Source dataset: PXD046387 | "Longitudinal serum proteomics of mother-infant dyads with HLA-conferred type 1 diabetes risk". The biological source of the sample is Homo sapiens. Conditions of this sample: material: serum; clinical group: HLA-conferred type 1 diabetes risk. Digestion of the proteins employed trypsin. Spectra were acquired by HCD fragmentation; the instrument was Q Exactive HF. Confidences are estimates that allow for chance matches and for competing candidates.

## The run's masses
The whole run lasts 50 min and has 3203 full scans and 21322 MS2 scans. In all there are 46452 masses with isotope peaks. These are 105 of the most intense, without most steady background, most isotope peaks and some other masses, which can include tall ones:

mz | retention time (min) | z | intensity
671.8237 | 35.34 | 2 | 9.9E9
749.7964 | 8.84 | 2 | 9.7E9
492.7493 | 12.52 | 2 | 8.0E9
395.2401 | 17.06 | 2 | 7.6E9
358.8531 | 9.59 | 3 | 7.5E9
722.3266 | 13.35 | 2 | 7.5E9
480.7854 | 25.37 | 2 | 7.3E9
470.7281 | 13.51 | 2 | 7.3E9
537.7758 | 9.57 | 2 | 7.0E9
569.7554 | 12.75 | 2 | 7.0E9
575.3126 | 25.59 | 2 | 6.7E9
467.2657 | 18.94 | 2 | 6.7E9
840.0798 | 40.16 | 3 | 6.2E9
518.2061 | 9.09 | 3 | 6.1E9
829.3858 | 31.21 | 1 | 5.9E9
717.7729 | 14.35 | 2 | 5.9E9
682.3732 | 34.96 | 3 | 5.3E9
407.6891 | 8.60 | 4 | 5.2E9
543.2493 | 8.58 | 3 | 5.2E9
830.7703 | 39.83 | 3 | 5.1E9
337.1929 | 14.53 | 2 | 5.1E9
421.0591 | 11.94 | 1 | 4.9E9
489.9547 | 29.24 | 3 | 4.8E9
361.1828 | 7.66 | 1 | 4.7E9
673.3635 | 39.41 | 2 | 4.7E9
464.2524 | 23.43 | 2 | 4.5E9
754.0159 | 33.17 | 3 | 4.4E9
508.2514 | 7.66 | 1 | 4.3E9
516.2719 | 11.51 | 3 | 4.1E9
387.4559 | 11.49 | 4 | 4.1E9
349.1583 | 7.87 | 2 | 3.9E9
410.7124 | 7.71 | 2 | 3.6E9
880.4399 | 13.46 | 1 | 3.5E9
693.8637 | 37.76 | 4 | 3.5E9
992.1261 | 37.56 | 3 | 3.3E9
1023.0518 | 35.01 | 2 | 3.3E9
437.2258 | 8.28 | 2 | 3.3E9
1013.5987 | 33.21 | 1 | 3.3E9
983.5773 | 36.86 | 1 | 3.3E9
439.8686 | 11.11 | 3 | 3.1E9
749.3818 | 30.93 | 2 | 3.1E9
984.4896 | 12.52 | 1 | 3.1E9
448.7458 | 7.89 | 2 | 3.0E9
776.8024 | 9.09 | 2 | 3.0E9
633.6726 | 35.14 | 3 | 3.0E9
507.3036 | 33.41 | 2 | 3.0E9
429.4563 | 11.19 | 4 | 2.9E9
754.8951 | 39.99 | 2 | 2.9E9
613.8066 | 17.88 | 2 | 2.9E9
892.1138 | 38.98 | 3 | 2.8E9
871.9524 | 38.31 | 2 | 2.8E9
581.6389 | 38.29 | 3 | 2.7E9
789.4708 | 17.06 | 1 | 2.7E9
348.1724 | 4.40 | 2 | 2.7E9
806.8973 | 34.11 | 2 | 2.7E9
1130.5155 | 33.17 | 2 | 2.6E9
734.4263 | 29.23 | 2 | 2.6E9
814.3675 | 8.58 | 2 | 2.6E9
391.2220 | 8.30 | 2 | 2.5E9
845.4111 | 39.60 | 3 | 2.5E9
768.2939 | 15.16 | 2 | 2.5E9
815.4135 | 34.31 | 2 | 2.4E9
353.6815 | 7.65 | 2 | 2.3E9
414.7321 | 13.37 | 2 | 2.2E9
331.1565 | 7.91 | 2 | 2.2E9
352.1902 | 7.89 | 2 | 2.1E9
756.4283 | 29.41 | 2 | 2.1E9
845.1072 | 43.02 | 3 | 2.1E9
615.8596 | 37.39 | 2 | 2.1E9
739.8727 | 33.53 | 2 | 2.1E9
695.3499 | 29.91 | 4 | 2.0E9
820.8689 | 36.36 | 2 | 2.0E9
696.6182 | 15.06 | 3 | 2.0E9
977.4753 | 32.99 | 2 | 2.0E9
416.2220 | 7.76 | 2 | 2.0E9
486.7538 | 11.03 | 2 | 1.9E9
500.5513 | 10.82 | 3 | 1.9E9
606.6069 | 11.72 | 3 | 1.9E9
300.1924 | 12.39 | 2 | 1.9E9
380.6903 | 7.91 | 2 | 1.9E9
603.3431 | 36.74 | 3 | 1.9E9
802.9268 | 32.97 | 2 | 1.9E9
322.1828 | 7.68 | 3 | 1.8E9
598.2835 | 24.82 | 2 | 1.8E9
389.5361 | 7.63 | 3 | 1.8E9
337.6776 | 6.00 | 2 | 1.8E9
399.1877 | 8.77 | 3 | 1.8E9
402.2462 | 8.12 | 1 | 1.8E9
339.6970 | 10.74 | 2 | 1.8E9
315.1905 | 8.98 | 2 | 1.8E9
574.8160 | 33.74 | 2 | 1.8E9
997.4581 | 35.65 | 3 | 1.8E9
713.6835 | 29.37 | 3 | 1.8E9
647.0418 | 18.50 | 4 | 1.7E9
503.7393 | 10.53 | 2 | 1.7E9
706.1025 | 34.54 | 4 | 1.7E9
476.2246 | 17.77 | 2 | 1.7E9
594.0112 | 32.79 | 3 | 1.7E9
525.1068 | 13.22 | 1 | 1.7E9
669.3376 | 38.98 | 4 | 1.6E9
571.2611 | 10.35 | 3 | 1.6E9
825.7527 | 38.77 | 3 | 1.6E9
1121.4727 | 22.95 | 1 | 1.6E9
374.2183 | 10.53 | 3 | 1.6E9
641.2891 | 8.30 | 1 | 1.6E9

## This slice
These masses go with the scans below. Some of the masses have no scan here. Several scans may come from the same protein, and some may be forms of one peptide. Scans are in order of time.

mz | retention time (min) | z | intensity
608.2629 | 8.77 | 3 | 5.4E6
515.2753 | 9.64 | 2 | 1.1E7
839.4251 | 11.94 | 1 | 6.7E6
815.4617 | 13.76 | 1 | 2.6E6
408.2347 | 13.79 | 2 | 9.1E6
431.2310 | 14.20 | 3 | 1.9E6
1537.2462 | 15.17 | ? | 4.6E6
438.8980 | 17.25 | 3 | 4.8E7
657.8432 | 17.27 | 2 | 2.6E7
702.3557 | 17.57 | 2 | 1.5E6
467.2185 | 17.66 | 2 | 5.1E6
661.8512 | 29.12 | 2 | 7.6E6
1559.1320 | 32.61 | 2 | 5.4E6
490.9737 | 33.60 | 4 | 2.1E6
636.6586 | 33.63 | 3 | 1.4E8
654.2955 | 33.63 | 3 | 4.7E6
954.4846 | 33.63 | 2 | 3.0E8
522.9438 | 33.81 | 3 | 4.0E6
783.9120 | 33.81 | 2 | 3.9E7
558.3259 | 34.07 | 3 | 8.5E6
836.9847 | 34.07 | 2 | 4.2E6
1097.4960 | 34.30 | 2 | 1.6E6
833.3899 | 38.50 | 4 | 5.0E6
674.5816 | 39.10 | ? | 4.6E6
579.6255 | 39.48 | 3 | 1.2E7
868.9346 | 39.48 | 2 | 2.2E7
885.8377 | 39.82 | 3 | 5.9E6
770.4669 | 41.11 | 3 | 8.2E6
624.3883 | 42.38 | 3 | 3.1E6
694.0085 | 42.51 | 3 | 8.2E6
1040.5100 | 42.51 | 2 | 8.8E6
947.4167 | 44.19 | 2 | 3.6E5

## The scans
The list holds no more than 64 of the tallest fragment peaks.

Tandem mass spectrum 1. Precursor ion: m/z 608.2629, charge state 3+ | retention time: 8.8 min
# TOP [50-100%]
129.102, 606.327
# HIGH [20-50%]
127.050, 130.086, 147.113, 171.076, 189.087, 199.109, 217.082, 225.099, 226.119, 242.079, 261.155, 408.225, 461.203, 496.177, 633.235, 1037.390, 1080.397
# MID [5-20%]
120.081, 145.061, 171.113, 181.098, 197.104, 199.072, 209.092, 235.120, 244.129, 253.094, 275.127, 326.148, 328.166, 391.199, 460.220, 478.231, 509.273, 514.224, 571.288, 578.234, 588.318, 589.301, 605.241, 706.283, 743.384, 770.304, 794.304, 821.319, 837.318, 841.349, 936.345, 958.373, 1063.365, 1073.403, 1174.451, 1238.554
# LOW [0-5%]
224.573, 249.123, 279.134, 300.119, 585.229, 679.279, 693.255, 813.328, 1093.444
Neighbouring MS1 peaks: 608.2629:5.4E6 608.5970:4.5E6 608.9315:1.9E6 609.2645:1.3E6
Peak assignments: 147.11 is y1 +K, 261.16 is y2 +N, 408.23 is y3 +F, 509.27 is y4 +T, 606.33 is y5 +P, 743.38 is y6 +H, 1238.55 is y10, 145.06 is b1 +(carb)-T, 585.23 is b5, 837.32 is b7 +HD, 1080.40 is b9 +QD, 129.10 is y1-H2O, 130.09 is y1-NH3, 244.13 is y2-NH3, 391.20 is y3-NH3, 588.32 is y5-H2O, 589.30 is y5-NH3, 242.08 is b2-H2O, 1063.37 is b9-NH3, 326.15 is int(TSH), 460.22 is int(PTFN), 496.18 is int(HDQD), 120.08 is Imm-F
Rank 1: (carb)-TDTSHHDQDHPTFNK
Assignment confidence: 75%
Source protein: Alpha-1-antitrypsin (SERPINA1, P01009), if the peptide is right

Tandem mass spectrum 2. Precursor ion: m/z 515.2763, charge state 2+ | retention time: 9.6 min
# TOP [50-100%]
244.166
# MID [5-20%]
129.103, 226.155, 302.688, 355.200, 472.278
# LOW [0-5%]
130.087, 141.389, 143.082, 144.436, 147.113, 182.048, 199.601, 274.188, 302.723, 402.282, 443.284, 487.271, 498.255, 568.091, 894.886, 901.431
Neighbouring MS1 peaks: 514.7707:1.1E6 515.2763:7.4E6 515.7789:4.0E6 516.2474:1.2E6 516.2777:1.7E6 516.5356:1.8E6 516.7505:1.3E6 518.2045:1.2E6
Peak assignments: 147.11 is y1 +K, 472.28 is y4 +PLD, 901.43 is y7 +NEW, 129.10 is y1-H2O, 130.09 is y1-NH3
Rank 1: KNEWPLDK
Assignment confidence: 30%
Alternative assignments: KPPDSYPPK via the M+1 peak [20%]
Another sequence also explains some of the peaks.

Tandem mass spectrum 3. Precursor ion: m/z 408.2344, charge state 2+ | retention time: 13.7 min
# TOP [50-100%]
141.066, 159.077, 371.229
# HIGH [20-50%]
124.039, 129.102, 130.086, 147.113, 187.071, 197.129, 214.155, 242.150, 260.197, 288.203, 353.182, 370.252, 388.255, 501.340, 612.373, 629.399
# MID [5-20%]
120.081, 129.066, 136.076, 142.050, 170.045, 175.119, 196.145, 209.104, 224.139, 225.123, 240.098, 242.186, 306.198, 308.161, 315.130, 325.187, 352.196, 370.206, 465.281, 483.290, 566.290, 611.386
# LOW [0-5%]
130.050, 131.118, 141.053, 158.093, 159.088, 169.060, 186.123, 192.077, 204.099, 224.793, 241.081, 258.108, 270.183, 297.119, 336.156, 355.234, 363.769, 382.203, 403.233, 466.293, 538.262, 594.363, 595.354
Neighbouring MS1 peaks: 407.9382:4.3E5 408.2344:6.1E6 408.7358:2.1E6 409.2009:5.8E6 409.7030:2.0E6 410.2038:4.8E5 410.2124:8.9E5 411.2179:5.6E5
Peak assignments: 147.11 is y1 +K, 260.20 is y2 +L, 388.26 is y3 +Q, 501.34 is y4 +I, 629.40 is y5 +Q, 187.07 is b2 +GE, 315.13 is b3 +Q, 129.10 is y1-H2O, 130.09 is y1-NH3, 242.19 is y2-H2O, 371.23 is y3-NH3, 612.37 is y5-NH3, 169.06 is b2-H2O, 297.12 is b3-H2O, 538.26 is b5-H2O, 159.08 is a2, 214.16 is int(QI-CO), 240.10 is int(EQ-H2O), 242.15 is int(QI), 258.11 is int(EQ), 355.23 is int(IQL), 370.21 is int(QIQ), 483.29 is int(QIQL)
Rank 1: GEQIQLK
Assignment confidence: 99%
Source protein: Complement C5 (C5, P01031)

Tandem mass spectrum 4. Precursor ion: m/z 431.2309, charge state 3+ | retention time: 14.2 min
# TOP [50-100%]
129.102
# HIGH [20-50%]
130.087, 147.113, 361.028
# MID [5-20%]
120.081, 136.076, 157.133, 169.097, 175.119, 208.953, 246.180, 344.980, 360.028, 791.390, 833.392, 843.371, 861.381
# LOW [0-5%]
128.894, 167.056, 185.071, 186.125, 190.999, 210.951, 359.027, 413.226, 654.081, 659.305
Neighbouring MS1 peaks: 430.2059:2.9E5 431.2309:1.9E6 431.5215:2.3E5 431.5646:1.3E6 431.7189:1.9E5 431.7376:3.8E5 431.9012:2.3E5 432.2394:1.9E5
Peak assignments: 147.11 is y1 +K, 129.10 is b2++ +KK, 130.09 is y1-NH3
Rank 1: KKEGILADC(cam)EK via the M+1 peak
Assignment confidence: 30%
Source protein: Solute carrier family 7 member 14 (SLC7A14, Q8TBB6), if the peptide is right

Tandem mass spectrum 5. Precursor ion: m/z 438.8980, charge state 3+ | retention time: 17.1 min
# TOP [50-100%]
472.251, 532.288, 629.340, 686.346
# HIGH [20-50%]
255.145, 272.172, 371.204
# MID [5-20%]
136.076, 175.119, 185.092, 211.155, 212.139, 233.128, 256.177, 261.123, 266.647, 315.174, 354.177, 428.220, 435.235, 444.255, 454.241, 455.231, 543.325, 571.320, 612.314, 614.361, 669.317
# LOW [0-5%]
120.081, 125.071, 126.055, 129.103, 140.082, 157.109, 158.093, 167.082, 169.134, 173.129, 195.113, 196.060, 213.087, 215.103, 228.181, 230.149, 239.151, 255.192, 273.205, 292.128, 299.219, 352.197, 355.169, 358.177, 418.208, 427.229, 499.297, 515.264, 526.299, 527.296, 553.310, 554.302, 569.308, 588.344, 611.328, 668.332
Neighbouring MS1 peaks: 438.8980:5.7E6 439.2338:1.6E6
Peak assignments: 175.12 is y1 +R, 272.17 is y2 +P, 435.24 is y3 +Y, 532.29 is y4 +P, 266.65 is y4++, 629.34 is y5 +P, 315.17 is y5++, 256.18 is b2 +RV, 371.20 is b3 +D, 472.25 is b4 +T, 571.32 is b5 +V, 686.35 is b6 +D, 157.11 is y1-H2O, 158.09 is y1-NH3, 255.15 is y2-NH3, 418.21 is y3-NH3, 515.26 is y4-NH3, 612.31 is y5-NH3, 239.15 is b2-NH3, 120.08 is b2-NH3++, 354.18 is b3-NH3, 454.24 is b4-H2O, 553.31 is b5-H2O, 668.33 is b6-H2O, 669.32 is b6-NH3, 228.18 is a2, 444.26 is a4, 543.33 is a5, 185.09 is int(DP-CO), 195.11 is int(PP), 213.09 is int(DP), 215.10 is int(VD), 233.13 is int(PY-CO), 261.12 is int(PY), 358.18 is int(PPY), 455.23 is int(PPYP), 136.08 is Imm-Y
Rank 1: RVDTVDPPYPR
Assignment confidence: 99%
Source protein: Vitronectin (VTN, P04004)

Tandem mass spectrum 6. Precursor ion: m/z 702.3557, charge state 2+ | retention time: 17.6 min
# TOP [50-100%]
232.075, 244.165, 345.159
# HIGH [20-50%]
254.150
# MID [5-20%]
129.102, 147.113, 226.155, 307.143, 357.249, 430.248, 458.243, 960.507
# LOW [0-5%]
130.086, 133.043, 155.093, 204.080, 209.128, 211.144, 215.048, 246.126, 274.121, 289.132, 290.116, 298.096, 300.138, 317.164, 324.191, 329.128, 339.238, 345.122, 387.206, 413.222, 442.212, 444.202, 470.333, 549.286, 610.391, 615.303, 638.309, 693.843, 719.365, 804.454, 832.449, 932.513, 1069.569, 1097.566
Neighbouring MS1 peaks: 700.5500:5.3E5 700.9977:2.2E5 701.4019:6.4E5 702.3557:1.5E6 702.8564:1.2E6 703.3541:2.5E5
Peak assignments: 147.11 is y1 +K, 307.14 is y2 +C(cam), 444.20 is y3 +H, 719.37 is b6, 832.45 is b7 +I, 960.51 is b8 +Q, 1097.57 is b9 +H, 549.29 is b9++, 129.10 is y1-H2O, 130.09 is y1-NH3, 289.13 is y2-H2O, 290.12 is y2-NH3, 804.45 is a7, 932.51 is a8, 1069.57 is a9, 693.84 is precursor-NH3++, 133.04 is Imm-C(cam)
Rank 1: RLGMFNIQHC(cam)K
Assignment confidence: 90%
Source protein: Alpha-1-antitrypsin (SERPINA1, P01009)

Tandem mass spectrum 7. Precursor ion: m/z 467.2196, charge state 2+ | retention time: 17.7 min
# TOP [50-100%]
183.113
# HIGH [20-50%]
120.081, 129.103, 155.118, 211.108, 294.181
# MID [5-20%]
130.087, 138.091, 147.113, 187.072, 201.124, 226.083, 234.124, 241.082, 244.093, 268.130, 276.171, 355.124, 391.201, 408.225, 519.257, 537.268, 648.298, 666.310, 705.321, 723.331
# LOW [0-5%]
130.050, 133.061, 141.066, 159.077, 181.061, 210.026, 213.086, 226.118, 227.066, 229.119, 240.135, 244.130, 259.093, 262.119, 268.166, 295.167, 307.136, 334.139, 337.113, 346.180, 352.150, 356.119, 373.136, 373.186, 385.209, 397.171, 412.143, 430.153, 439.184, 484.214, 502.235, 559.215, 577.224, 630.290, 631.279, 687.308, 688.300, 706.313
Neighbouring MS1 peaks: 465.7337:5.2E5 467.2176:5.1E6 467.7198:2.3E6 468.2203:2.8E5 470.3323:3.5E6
Peak assignments: 147.11 is y1 +K, 391.20 is y3 +PM(ox), 259.09 is b2 +EE, 373.14 is b3 +N, 430.15 is b4 +G, 129.10 is y1-H2O, 130.09 is y1-NH3, 241.08 is b2-H2O, 355.12 is b3-H2O, 412.14 is b4-H2O, 723.33 is b7-CH4SO
Rank 1: EENGIPM(ox)K
Assignment confidence: 65%
Source protein: Inorganic pyrophosphatase 2, mitochondrial (PPA2, Q9H2U2), if the peptide is right

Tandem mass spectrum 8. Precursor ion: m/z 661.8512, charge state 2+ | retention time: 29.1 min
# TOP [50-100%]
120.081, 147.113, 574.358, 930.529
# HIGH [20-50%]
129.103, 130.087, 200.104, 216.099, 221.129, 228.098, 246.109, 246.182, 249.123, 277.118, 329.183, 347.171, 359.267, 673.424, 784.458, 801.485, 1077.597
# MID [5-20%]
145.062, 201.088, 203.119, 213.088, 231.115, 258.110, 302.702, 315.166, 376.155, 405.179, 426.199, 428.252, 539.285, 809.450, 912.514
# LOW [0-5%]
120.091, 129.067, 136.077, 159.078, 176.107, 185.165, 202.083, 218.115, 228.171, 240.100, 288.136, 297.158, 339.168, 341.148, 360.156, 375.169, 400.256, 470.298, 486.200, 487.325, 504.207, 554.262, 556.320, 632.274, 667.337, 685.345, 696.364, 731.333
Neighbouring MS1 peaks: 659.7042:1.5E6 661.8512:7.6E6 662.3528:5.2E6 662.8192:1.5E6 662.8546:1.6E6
Peak assignments: 147.11 is y1 +K, 246.18 is y2 +V, 359.27 is y3 +L, 487.33 is y4 +Q, 574.36 is y5 +S, 673.42 is y6 +V, 801.49 is y7 +Q, 930.53 is y8 +E, 1077.60 is y9 +F, 145.06 is b2 +SG, 246.11 is b3 +T, 129.10 is y1-H2O, 130.09 is y1-NH3, 228.17 is y2-H2O, 470.30 is y4-NH3, 784.46 is y7-NH3, 912.51 is y8-H2O, 228.10 is b3-H2O, 375.17 is b4-H2O, 504.21 is b5-H2O, 632.27 is b6-H2O, 731.33 is b7-H2O, 218.12 is a3, 159.08 is int(GT), 216.10 is int(SQ), 221.13 is int(TF-CO), 231.12 is int(TF-H2O), 240.10 is int(EQ-H2O), 249.12 is int(TF), 258.11 is int(EQ), 277.12 is int(FE), 297.16 is int(QVS-H2O), 315.17 is int(QVS), 329.18 is int(SQL), 405.18 is int(FEQ), 428.25 is int(VSQL), 120.08 is Imm-F
Rank 1: SGTFEQVSQLVK
Assignment confidence: 99%
Source protein: Vitamin D-binding protein (GC, P02774)

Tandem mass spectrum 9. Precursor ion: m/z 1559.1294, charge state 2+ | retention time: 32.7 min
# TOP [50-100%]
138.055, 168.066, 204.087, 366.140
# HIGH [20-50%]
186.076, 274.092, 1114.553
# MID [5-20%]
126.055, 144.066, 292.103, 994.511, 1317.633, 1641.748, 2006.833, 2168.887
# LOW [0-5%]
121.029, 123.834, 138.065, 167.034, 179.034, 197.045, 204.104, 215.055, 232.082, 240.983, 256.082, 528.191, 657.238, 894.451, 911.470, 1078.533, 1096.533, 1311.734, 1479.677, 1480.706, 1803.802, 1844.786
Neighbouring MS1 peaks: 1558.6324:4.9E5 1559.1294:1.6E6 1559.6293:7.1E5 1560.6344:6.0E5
Peak assignments: none made
Rank 1: unidentified

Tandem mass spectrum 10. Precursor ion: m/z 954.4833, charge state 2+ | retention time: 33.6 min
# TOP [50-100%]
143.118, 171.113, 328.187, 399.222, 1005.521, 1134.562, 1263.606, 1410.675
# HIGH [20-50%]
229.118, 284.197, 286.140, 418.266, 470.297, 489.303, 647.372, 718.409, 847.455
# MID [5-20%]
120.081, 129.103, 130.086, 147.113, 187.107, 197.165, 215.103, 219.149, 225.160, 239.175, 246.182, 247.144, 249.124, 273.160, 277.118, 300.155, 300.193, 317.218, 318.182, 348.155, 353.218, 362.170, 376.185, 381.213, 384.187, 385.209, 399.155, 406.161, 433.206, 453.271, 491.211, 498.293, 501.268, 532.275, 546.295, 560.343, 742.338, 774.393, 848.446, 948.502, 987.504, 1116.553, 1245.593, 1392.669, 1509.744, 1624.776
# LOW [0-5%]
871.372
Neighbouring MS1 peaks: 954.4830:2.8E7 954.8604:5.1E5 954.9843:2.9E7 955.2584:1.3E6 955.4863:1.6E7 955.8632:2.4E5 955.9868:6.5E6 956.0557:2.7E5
Peak assignments: 147.11 is y1 +K, 246.18 is y2 +V, 317.22 is y3 +A, 418.27 is y4 +T, 489.30 is y5 +A, 560.34 is y6 +A, 647.37 is y7 +S, 718.41 is y8 +A, 847.46 is y9 +E, 948.50 is y10 +T, 1005.52 is y11 +G, 1134.56 is y12 +E, 1263.61 is y13 +E, 1410.68 is y14 +F, 1509.74 is y15 +V, 1624.78 is y16 +D, 171.11 is b2 +AV, 284.20 is b3 +L, 399.22 is b4 +D, 498.29 is b5 +V, 129.10 is y1-H2O, 130.09 is y1-NH3, 300.19 is y3-NH3, 987.50 is y11-H2O, 1116.55 is y12-H2O, 1245.59 is y13-H2O, 1392.67 is y14-H2O, 381.21 is b4-H2O, 143.12 is a2, 470.30 is a5, 187.11 is int(DV-CO), 215.10 is int(DV), 219.15 is int(VF-CO), 229.12 is int(LD), 247.14 is int(VF), 249.12 is int(FE-CO), 277.12 is int(FE), 328.19 is int(VLD), 362.17 is int(DVF), 376.19 is int(VFE), 406.16 is int(FEE), 491.21 is int(DVFE), 120.08 is Imm-F
Rank 1: AVLDVFEEGTEASAATAVK
Assignment confidence: 99%
Source protein: Alpha-1-antichymotrypsin (SERPINA3, P01011)

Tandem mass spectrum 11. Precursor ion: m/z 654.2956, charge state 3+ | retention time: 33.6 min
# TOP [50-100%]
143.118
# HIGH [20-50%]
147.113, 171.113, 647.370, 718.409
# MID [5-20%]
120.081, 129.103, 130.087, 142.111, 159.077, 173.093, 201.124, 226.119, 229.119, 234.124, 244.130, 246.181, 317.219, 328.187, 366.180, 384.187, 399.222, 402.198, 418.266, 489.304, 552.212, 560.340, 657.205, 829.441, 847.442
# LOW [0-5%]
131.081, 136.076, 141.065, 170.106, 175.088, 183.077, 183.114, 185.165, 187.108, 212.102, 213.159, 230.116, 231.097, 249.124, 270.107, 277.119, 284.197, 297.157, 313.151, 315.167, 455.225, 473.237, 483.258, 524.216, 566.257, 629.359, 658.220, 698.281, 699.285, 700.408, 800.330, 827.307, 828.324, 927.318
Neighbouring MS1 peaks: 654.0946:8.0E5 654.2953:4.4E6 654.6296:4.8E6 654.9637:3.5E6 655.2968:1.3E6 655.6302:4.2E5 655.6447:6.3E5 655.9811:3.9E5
Compared with scan 10, this peptide measures about 52.91 Da heavier. Recurring here: scan 10's y1, y2, y3, y4, y5, y6, y7 and y8.
Peak assignments: 147.11 is y1 +K, 246.18 is y2 +V, 317.22 is y3 +A, 418.27 is y4 +T, 489.30 is y5 +A, 560.34 is y6 +A, 647.37 is y7 +S, 718.41 is y8 +A, 171.11 is b2 +AV, 284.20 is b3 +L, 827.31 is b7, 129.10 is y1-H2O, 130.09 is y1-NH3, 201.12 is y4-NH3++, 629.36 is y7-H2O, 829.44 is y9-H2O, 143.12 is a2, 131.08 is int(GT-CO), 141.07 is int(GT-H2O), 159.08 is int(GT), 173.09 is int(AT), 185.17 is int(VL-CO), 213.16 is int(VL), 226.12 is int(AAT-H2O), 231.10 is int(TE), 244.13 is int(AAT), 249.12 is int(FE-CO), 277.12 is int(FE), 315.17 is int(AATA), 120.08 is Imm-F
Rank 1: AVLDVFEEGTEASAATAVK plus an iron(III) ion in place of three protons (+52.911 Da), site not determined
Assignment confidence: 90%
Source protein: Alpha-1-antichymotrypsin (SERPINA3, P01011)

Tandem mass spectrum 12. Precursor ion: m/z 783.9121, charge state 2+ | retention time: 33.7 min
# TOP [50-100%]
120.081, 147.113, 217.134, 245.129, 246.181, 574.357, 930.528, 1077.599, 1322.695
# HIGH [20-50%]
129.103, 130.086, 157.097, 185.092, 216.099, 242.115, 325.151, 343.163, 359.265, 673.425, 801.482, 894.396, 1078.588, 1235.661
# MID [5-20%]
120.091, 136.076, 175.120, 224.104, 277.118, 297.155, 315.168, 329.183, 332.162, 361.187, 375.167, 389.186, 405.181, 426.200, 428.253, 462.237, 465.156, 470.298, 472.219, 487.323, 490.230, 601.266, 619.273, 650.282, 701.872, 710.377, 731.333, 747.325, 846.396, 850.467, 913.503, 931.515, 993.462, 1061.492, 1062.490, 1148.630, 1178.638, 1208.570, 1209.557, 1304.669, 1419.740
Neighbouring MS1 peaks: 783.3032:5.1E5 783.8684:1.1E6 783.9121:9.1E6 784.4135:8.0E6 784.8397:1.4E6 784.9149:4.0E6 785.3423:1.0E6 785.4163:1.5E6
Compared with scan 8, the neutral mass is about 244.12 Da heavier. The peaks in common include that scan's y2, y3, y4, y5, y6, y7, y8 and y9. Shifted by that mass: that scan's b2 to 389.19 (b4 here), b3 to 490.23 (b5 here).
Peak assignments: 147.11 is y1 +K, 246.18 is y2 +V, 359.27 is y3 +L, 487.32 is y4 +Q, 574.36 is y5 +S, 673.43 is y6 +V, 801.48 is y7 +Q, 930.53 is y8 +E, 1077.60 is y9 +F, 1178.64 is y10 +T, 1235.66 is y11 +G, 1322.70 is y12 +S, 1419.74 is y13 +P, 710.38 is y13++, 245.13 is b2 +FP, 332.16 is b3 +S, 389.19 is b4 +G, 490.23 is b5 +T, 894.40 is b8 +FEQ, 993.46 is b9 +V, 1208.57 is b11 +SQ, 129.10 is y1-H2O, 130.09 is y1-NH3, 470.30 is y4-NH3, 913.50 is y8-NH3, 1304.67 is y12-H2O, 701.87 is y13-NH3++, 472.22 is b5-H2O, 1062.49 is b10-H2O, 217.13 is a2, 361.19 is a4, 462.24 is a5, 157.10 is int(PS-CO), 185.09 is int(PS), 216.10 is int(SQ), 224.10 is int(PSG-H2O), 242.12 is int(PSG), 277.12 is int(FE), 297.16 is int(QVS-H2O), 315.17 is int(QVS), 329.18 is int(SQL), 343.16 is int(PSGT), 428.25 is int(VSQL), 619.27 is int(PSGTFE), 120.08 is Imm-F
Rank 1: FPSGTFEQVSQLVK
Assignment confidence: 99%
Source protein: Vitamin D-binding protein (GC, P02774)

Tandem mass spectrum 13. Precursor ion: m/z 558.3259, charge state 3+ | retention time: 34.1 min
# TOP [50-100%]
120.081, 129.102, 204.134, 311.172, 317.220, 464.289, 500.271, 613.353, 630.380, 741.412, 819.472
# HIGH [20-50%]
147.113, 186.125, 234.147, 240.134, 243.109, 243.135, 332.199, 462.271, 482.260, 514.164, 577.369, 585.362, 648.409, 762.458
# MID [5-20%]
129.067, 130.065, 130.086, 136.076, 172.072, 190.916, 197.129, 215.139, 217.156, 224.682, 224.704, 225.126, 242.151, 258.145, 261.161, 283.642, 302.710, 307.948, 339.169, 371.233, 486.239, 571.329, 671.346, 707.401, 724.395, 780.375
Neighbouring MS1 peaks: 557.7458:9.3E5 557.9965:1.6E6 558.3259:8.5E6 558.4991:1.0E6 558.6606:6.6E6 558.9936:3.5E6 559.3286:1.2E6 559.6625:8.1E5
Peak assignments: 147.11 is y1 +K, 204.13 is y2 +G, 317.22 is y3 +I, 464.29 is y4 +F, 577.37 is y5 +L, 648.41 is y6 +A, 762.46 is y7 +N, 819.47 is y8 +G, 258.15 is b2 +KE, 371.23 is b3 +L, 500.27 is b4 +E, 613.35 is b5 +L, 741.41 is b6 +Q, 129.10 is y1-H2O, 130.09 is y1-NH3, 186.13 is y2-H2O, 240.13 is b2-H2O, 482.26 is b4-H2O, 724.40 is b6-NH3, 585.36 is a5, 172.07 is int(GN), 215.14 is int(EL-CO), 225.13 is int(EL-H2O), 242.15 is int(LQ), 243.11 is int(GNA), 243.14 is int(EL), 261.16 is int(LF), 332.20 is int(ALF), 120.08 is Imm-F
Rank 1: KELELQIGNALFIGK
Assignment confidence: 99%
Source protein: Thyroxine-binding globulin (SERPINA7, P05543)

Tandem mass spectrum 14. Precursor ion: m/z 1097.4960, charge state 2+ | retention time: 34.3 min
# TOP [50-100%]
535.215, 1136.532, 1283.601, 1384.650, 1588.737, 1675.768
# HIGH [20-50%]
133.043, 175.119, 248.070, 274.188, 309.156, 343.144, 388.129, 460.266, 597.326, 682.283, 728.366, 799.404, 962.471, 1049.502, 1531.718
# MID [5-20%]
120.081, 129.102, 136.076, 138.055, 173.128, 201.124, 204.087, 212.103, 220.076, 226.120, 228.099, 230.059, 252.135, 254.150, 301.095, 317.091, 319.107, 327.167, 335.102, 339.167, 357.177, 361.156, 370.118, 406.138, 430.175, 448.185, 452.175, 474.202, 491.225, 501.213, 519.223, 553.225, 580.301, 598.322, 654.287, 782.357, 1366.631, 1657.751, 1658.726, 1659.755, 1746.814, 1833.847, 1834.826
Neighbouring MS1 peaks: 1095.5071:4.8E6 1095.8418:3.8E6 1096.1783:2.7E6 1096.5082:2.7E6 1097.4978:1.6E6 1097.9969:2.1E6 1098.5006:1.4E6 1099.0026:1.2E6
Peak assignments: 175.12 is y1 +R, 274.19 is y2 +V, 460.27 is y3 +W, 597.33 is y4 +H, 728.37 is y5 +M, 799.40 is y6 +A, 962.47 is y7 +Y, 1049.50 is y8 +S, 1136.53 is y9 +S, 1283.60 is y10 +F, 1384.65 is y11 +T, 1531.72 is y12 +F, 1588.74 is y13 +G, 1675.77 is y14 +S, 1746.81 is y15 +A, 1833.85 is y16 +S, 201.12 is b2 +LS, 361.16 is b3 +C(cam), 448.19 is b4 +S, 519.22 is b5 +A, 580.30 is y4-NH3, 1366.63 is y11-H2O, 1657.75 is y14-H2O, 343.14 is b3-H2O, 430.18 is b4-H2O, 501.21 is b5-H2O, 173.13 is a2, 491.23 is a5, 220.08 is int(SC(cam)-CO), 230.06 is int(SC(cam)-H2O), 248.07 is int(SC(cam)), 301.10 is int(C(cam)SA-H2O), 317.09 is int(SC(cam)S-H2O), 319.11 is int(C(cam)SA), 335.10 is int(SC(cam)S), 406.14 is int(SC(cam)SA), 120.08 is Imm-F, 133.04 is Imm-C(cam), 136.08 is Imm-Y
Rank 1: LSC(cam)SASGFTFSSYAMHWVR
Assignment confidence: 99%
Source protein: Immunoglobulin heavy variable 3-64D (IGHV3-64D, A0A0J9YX35)

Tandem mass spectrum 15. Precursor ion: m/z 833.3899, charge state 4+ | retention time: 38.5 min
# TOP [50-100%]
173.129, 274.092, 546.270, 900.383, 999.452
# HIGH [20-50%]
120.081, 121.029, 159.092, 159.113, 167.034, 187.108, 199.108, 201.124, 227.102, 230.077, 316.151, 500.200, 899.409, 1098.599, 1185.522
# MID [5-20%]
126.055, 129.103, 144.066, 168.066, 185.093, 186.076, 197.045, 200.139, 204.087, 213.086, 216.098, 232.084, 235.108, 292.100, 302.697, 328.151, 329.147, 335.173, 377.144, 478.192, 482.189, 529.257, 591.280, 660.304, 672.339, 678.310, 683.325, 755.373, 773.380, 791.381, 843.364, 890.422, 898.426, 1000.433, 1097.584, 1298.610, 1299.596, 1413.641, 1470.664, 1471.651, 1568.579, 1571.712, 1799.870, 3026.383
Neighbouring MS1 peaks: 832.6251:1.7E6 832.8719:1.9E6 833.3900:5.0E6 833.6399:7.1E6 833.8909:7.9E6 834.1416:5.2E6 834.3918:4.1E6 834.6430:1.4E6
Peak assignments: 335.17 is y3 +GMK, 546.27 is y5 +PN, 683.33 is y6 +H, 843.36 is y7 +C(cam), 900.38 is y8 +G, 999.45 is y9 +V, 1185.52 is y10 +W, 1298.61 is y11 +L, 1413.64 is y12 +D, 1470.66 is y13 +G, 1571.71 is y14 +T, 899.41 is y16++ +PE, 201.12 is b2 +SL, 316.15 is b3 +D, 678.31 is b6 +FNT, 129.10 is y1-H2O, 660.30 is b6-H2O, 773.38 is b7-H2O, 173.13 is a2, 159.11 is int(SV-CO), 185.09 is int(DP-CO), 187.11 is int(SV), 199.11 is int(PE-CO), 213.09 is int(DP), 216.10 is int(NT), 227.10 is int(PE), 230.08 is int(DN), 328.15 is int(PET), 329.15 is int(VDN), 377.14 is int(DFN), 478.19 is int(DFNT), 500.20 is int(PETGD), 120.08 is Imm-F, 159.09 is Imm-W
Rank 1: SLDFNTLVDNISVDPETGDLWVGC(cam)HPNGMK
Assignment confidence: 98%
Source protein: Serum paraoxonase/arylesterase 1 (PON1, P27169)

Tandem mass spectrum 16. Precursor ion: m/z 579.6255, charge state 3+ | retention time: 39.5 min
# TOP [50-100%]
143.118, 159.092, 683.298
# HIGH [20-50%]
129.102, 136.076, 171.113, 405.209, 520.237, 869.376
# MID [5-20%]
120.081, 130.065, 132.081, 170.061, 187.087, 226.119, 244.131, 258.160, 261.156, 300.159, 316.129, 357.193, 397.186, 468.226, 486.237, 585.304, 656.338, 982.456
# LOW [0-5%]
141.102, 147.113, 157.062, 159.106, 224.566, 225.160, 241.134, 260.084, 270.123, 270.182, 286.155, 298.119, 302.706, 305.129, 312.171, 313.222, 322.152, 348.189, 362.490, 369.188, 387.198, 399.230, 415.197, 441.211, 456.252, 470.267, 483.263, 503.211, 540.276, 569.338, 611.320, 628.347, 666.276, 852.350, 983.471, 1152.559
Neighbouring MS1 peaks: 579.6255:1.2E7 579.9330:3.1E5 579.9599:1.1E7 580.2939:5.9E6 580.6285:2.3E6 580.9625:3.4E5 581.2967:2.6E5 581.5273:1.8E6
Peak assignments: 147.11 is y1 +K, 261.16 is y2 +N, 348.19 is y3 +S, 405.21 is y4 +G, 520.24 is y5 +D, 683.30 is y6 +Y, 869.38 is y7 +W, 982.46 is y8 +I, 1152.56 is y10 +AV, 171.11 is b2 +GL, 300.16 is b3 +E, 486.24 is b4 +W, 585.30 is b5 +V, 656.34 is b6 +A, 129.10 is y1-H2O, 244.13 is y2-NH3, 387.20 is y4-H2O, 503.21 is y5-NH3, 666.28 is y6-NH3, 852.35 is y7-NH3, 468.23 is b4-H2O, 143.12 is a2, 628.35 is a6, 258.16 is int(WV-CO), 270.18 is int(VAV), 286.16 is int(WV), 298.12 is int(EW-H2O), 316.13 is int(EW), 357.19 is int(WVA), 397.19 is int(EWV-H2O), 415.20 is int(EWV), 136.08 is Imm-Y, 159.09 is Imm-W
Rank 1: GLEWVAVIWYDGSNK
Assignment confidence: 99%
Source protein: Immunoglobulin heavy variable 3-33 (IGHV3-33, P01772)

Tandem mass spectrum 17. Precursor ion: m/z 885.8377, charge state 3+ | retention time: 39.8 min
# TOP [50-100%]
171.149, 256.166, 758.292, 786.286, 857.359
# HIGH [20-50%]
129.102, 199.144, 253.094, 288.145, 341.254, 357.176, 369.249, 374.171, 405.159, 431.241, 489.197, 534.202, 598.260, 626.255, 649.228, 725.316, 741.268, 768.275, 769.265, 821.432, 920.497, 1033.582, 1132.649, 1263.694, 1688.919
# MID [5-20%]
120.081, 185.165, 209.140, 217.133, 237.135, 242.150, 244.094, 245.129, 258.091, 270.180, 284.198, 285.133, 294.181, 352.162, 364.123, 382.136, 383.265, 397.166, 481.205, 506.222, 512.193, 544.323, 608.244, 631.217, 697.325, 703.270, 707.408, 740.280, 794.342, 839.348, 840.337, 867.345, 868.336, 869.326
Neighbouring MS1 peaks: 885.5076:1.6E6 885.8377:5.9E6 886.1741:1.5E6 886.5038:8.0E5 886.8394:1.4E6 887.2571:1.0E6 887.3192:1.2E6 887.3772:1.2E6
Peak assignments: 294.18 is y2 +FK, 431.24 is y3 +H, 544.32 is y4 +I, 821.43 is y6 +NY, 920.50 is y7 +V, 1033.58 is y8 +L, 1132.65 is y9 +V, 1263.69 is y10 +M, 1688.92 is y14, 199.14 is b2 +VV, 256.17 is b3 +G, 369.25 is b4 +L, 129.10 is y1-H2O, 707.41 is b7-H2O, 171.15 is a2, 341.25 is a4, 270.18 is int(VGL), 284.20 is int(GLI), 357.18 is int(IQD), 383.27 is int(VGLI), 120.08 is Imm-F
Rank 1: VVGLIQDLKPNTIMVLVNYIHFK via the M+1 peak
Assignment confidence: 60%
Alternative assignments: VVGLIQ(deam)DLKPNTIMVLVNYIHFK [15%]; VVGLIQDLKPN(deam)TIMVLVNYIHFK [10%]
Source protein: Thyroxine-binding globulin (SERPINA7, P05543)

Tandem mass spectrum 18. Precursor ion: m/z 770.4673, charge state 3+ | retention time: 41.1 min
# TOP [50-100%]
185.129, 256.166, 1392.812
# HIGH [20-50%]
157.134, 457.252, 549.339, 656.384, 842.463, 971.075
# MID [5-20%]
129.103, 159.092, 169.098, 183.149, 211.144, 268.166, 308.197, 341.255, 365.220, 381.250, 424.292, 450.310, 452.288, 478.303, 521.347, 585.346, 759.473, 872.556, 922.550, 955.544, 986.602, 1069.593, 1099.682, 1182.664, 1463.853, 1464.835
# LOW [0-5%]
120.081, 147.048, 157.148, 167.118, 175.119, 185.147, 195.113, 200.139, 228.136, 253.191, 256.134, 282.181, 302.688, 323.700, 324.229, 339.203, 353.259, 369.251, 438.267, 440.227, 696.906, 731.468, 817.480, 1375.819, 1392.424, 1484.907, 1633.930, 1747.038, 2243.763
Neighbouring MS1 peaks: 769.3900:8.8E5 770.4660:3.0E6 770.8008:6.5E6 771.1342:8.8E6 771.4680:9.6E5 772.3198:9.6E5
Peak assignments: 175.12 is y1 +R, 457.25 is y4 +PQG, 585.35 is y5 +K, 656.38 is y6 +A, 842.46 is y7 +W, 955.54 is y8 +L, 1069.59 is y9 +N, 1182.66 is y10 +L, 1392.81 is y12 +PL, 696.91 is y12++, 1463.85 is y13 +A, 817.48 is y15++ +GL, 1747.04 is y16 +L, 922.55 is y17++ +P, 971.08 is y18++ +P, 185.13 is b2 +AL, 256.17 is b3 +A, 369.25 is b4 +L, 440.23 is y4-NH3, 167.12 is b2-H2O, 157.13 is a2, 341.26 is a4, 169.10 is int(AP), 183.15 is int(LP-CO), 195.11 is int(PP), 200.14 is int(AK), 211.14 is int(LP), 228.14 is int(LN), 268.17 is int(PLG), 282.18 is int(ALP), 308.20 is int(LPP), 324.23 is int(PLL), 339.20 is int(GLAP), 365.22 is int(PPLG), 381.25 is int(PLGL), 452.29 is int(PLGLA), 478.30 is int(PPLGL), 549.34 is int(PPLGLA), 159.09 is Imm-W
Rank 1: ALALPPLGLAPLLNLWAKPQGR
Assignment confidence: 99%
Source protein: Sex hormone-binding globulin (SHBG, P04278)

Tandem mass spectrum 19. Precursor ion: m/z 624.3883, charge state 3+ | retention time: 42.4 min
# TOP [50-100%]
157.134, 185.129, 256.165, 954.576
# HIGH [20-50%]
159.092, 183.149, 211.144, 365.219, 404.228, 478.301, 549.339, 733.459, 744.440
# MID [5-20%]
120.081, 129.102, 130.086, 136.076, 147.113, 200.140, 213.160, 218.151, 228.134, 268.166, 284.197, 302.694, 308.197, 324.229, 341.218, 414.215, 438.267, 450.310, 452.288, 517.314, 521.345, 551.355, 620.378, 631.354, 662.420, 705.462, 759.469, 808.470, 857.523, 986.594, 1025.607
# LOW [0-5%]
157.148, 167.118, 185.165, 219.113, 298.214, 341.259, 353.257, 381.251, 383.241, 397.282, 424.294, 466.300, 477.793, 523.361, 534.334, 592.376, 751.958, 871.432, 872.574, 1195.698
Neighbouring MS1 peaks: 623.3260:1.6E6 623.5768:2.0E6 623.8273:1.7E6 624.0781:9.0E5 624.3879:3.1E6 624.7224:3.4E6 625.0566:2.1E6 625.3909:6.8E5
Relative to scan 18, this peptide measures about 438.24 Da lighter. Recurring here: that scan's b2 and b3. Moved by the same mass: that scan's y5 to 147.11 (y1 here), y6 to 218.15 (y2 here), y7 to 404.23 (y3 here), y8 to 517.31 (y4 here), y9 to 631.35 (y5 here).
Peak assignments: 147.11 is y1 +K, 218.15 is y2 +A, 404.23 is y3 +W, 517.31 is y4 +L, 631.35 is y5 +N, 744.44 is y6 +L, 857.52 is y7 +L, 954.58 is y8 +P, 477.79 is y8++, 1025.61 is y9 +A, 751.96 is y14++, 185.13 is b2 +AL, 256.17 is b3 +A, 466.30 is b5 +LP, 733.46 is b8 +PLG, 129.10 is y1-H2O, 130.09 is y1-NH3, 200.14 is y2-H2O, 167.12 is b2-H2O, 157.13 is a2, 705.46 is a8, 183.15 is int(LP-CO), 211.14 is int(LP), 228.13 is int(LN), 268.17 is int(PLG), 284.20 is int(LGL), 298.21 is int(LAL), 308.20 is int(LPP), 324.23 is int(PLL), 341.22 is int(LLN), 365.22 is int(PPLG), 381.25 is int(PLGL), 414.22 is int(NLW), 438.27 is int(PLLN), 452.29 is int(PLGLA), 478.30 is int(PPLGL), 549.34 is int(PPLGLA), 551.36 is int(PLLNL), 159.09 is Imm-W
Rank 1: ALALPPLGLAPLLNLWAK
Assignment confidence: 99%
Source protein: Sex hormone-binding globulin (SHBG, P04278)

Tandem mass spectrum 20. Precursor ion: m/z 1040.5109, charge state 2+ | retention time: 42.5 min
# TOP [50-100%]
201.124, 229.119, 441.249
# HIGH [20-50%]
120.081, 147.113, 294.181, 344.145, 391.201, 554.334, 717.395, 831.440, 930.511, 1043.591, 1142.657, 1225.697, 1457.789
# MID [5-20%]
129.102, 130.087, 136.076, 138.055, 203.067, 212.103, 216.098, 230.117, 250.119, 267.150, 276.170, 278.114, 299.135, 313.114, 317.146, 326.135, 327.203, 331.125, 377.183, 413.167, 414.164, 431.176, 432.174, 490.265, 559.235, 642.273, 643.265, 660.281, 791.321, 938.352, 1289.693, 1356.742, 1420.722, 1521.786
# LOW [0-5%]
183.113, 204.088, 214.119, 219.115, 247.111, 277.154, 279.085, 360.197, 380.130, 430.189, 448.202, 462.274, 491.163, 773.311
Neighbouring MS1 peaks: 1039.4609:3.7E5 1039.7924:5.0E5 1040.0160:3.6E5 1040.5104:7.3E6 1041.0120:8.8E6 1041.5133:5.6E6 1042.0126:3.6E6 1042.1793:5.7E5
Peak assignments: 147.11 is y1 +K, 294.18 is y2 +F, 441.25 is y3 +F, 554.33 is y4 +I, 717.40 is y5 +Y, 831.44 is y6 +N, 930.51 is y7 +V, 1043.59 is y8 +L, 1142.66 is y9 +V, 1289.69 is y10 +M(ox), 1420.72 is y11 +M, 1521.79 is y12 +T, 229.12 is b2 +DL, 344.15 is b3 +D, 431.18 is b4 +S, 559.24 is b5 +Q, 660.28 is b6 +T, 791.32 is b7 +M, 938.35 is b8 +M(ox), 129.10 is y1-H2O, 130.09 is y1-NH3, 276.17 is y2-H2O, 277.15 is y2-NH3, 1225.70 is y10-CH4SO, 1356.74 is y11-CH4SO, 1457.79 is y12-CH4SO, 326.14 is b3-H2O, 413.17 is b4-H2O, 642.27 is b6-H2O, 643.27 is b6-NH3, 773.31 is b7-H2O, 201.12 is a2, 203.07 is int(DS), 214.12 is int(VN), 216.10 is int(SQ), 219.12 is int(M(ox)V-CO), 247.11 is int(M(ox)V), 250.12 is int(NY-CO), 278.11 is int(NY), 279.09 is int(MM(ox)), 299.14 is int(SQT-H2O), 313.11 is int(DSQ-H2O), 317.15 is int(SQT), 327.20 is int(LVN), 331.13 is int(DSQ), 360.20 is int(M(ox)VL), 377.18 is int(VNY), 380.13 is int(TMM(ox)), 432.17 is int(DSQT), 490.27 is int(LVNY), 120.08 is Imm-F, 136.08 is Imm-Y
Rank 1: DLDSQTMM(ox)VLVNYIFFK
Assignment confidence: 99%
Source protein: Alpha-1-antichymotrypsin (SERPINA3, P01011)

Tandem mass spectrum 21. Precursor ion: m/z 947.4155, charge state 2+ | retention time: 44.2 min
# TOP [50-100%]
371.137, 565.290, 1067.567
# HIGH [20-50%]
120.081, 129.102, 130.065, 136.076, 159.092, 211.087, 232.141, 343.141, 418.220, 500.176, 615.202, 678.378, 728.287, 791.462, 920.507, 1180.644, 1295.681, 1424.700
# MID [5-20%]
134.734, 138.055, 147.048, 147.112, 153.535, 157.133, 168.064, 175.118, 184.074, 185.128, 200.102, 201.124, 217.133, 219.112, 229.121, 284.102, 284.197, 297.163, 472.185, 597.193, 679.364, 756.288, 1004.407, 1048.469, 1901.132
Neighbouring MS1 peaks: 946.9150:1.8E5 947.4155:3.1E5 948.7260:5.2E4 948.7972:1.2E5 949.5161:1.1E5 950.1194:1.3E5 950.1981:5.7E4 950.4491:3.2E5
Peak assignments: none made
Rank 1: not identified

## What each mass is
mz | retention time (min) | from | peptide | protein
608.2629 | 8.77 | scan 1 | (carb)-TDTSHHDQDHPTFNK (uncertain) | SERPINA1, if the peptide is right
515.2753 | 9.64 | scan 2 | KNEWPLDK (only a guess) | -
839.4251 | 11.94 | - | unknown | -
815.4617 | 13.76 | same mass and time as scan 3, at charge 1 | GEQIQLK | C5
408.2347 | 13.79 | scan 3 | GEQIQLK | C5
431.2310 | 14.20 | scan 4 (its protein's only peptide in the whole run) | KKEGILADC(cam)EK via the M+1 peak (only a guess) | SLC7A14, if the peptide is right (rests on one peptide)
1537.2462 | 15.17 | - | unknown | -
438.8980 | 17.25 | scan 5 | RVDTVDPPYPR | VTN
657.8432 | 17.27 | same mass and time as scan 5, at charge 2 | RVDTVDPPYPR | VTN
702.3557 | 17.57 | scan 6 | RLGMFNIQHC(cam)K | SERPINA1
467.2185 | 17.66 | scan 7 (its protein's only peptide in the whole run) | EENGIPM(ox)K (uncertain) | PPA2, if the peptide is right (rests on one peptide)
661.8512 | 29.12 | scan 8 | SGTFEQVSQLVK | GC
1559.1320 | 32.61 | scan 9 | unknown | -
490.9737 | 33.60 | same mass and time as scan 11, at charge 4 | AVLDVFEEGTEASAATAVK plus an iron(III) ion in place of three protons (+52.911 Da), site not determined | SERPINA3
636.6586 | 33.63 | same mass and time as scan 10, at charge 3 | AVLDVFEEGTEASAATAVK | SERPINA3
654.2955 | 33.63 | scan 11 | AVLDVFEEGTEASAATAVK and an iron(III) ion in place of three protons (+52.911 Da), position not fixed by the fragments | SERPINA3
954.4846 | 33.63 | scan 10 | AVLDVFEEGTEASAATAVK | SERPINA3
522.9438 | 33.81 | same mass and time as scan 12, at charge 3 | FPSGTFEQVSQLVK | GC
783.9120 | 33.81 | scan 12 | FPSGTFEQVSQLVK | GC
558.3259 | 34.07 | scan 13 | KELELQIGNALFIGK | SERPINA7
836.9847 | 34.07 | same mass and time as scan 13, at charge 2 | KELELQIGNALFIGK | SERPINA7
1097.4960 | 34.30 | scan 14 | LSC(cam)SASGFTFSSYAMHWVR | IGHV3-64D
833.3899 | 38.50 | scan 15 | SLDFNTLVDNISVDPETGDLWVGC(cam)HPNGMK | PON1
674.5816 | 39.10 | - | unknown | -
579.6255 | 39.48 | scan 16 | GLEWVAVIWYDGSNK | IGHV3-33
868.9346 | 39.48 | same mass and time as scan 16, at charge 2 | GLEWVAVIWYDGSNK | IGHV3-33
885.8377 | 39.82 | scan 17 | VVGLIQDLKPNTIMVLVNYIHFK via the M+1 peak (modification uncertain) | SERPINA7
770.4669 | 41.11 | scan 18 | ALALPPLGLAPLLNLWAKPQGR | SHBG
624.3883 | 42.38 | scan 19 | ALALPPLGLAPLLNLWAK | SHBG
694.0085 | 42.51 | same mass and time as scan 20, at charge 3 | DLDSQTMM(ox)VLVNYIFFK | SERPINA3
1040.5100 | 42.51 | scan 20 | DLDSQTMM(ox)VLVNYIFFK | SERPINA3
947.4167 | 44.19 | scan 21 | unknown | -

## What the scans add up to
- Scans 8 and 12: 2 peptides of Vitamin D-binding protein (GC, P02774). These scans cover residues 52-65 of its 474 residues.
- Scans 10, 11 and 20: 2 peptides of Alpha-1-antichymotrypsin (SERPINA3, P01011). These scans cover residues 198-214 and 361-379 of its 423 residues.
- Scans 13 and 17: 2 peptides of Thyroxine-binding globulin (SERPINA7, P05543). These scans cover residues 124-138 and 185-207 of its 415 residues.
- Scans 18 and 19: 2 peptides of Sex hormone-binding globulin (SHBG, P04278). These scans cover residues 325-346 of its 402 residues.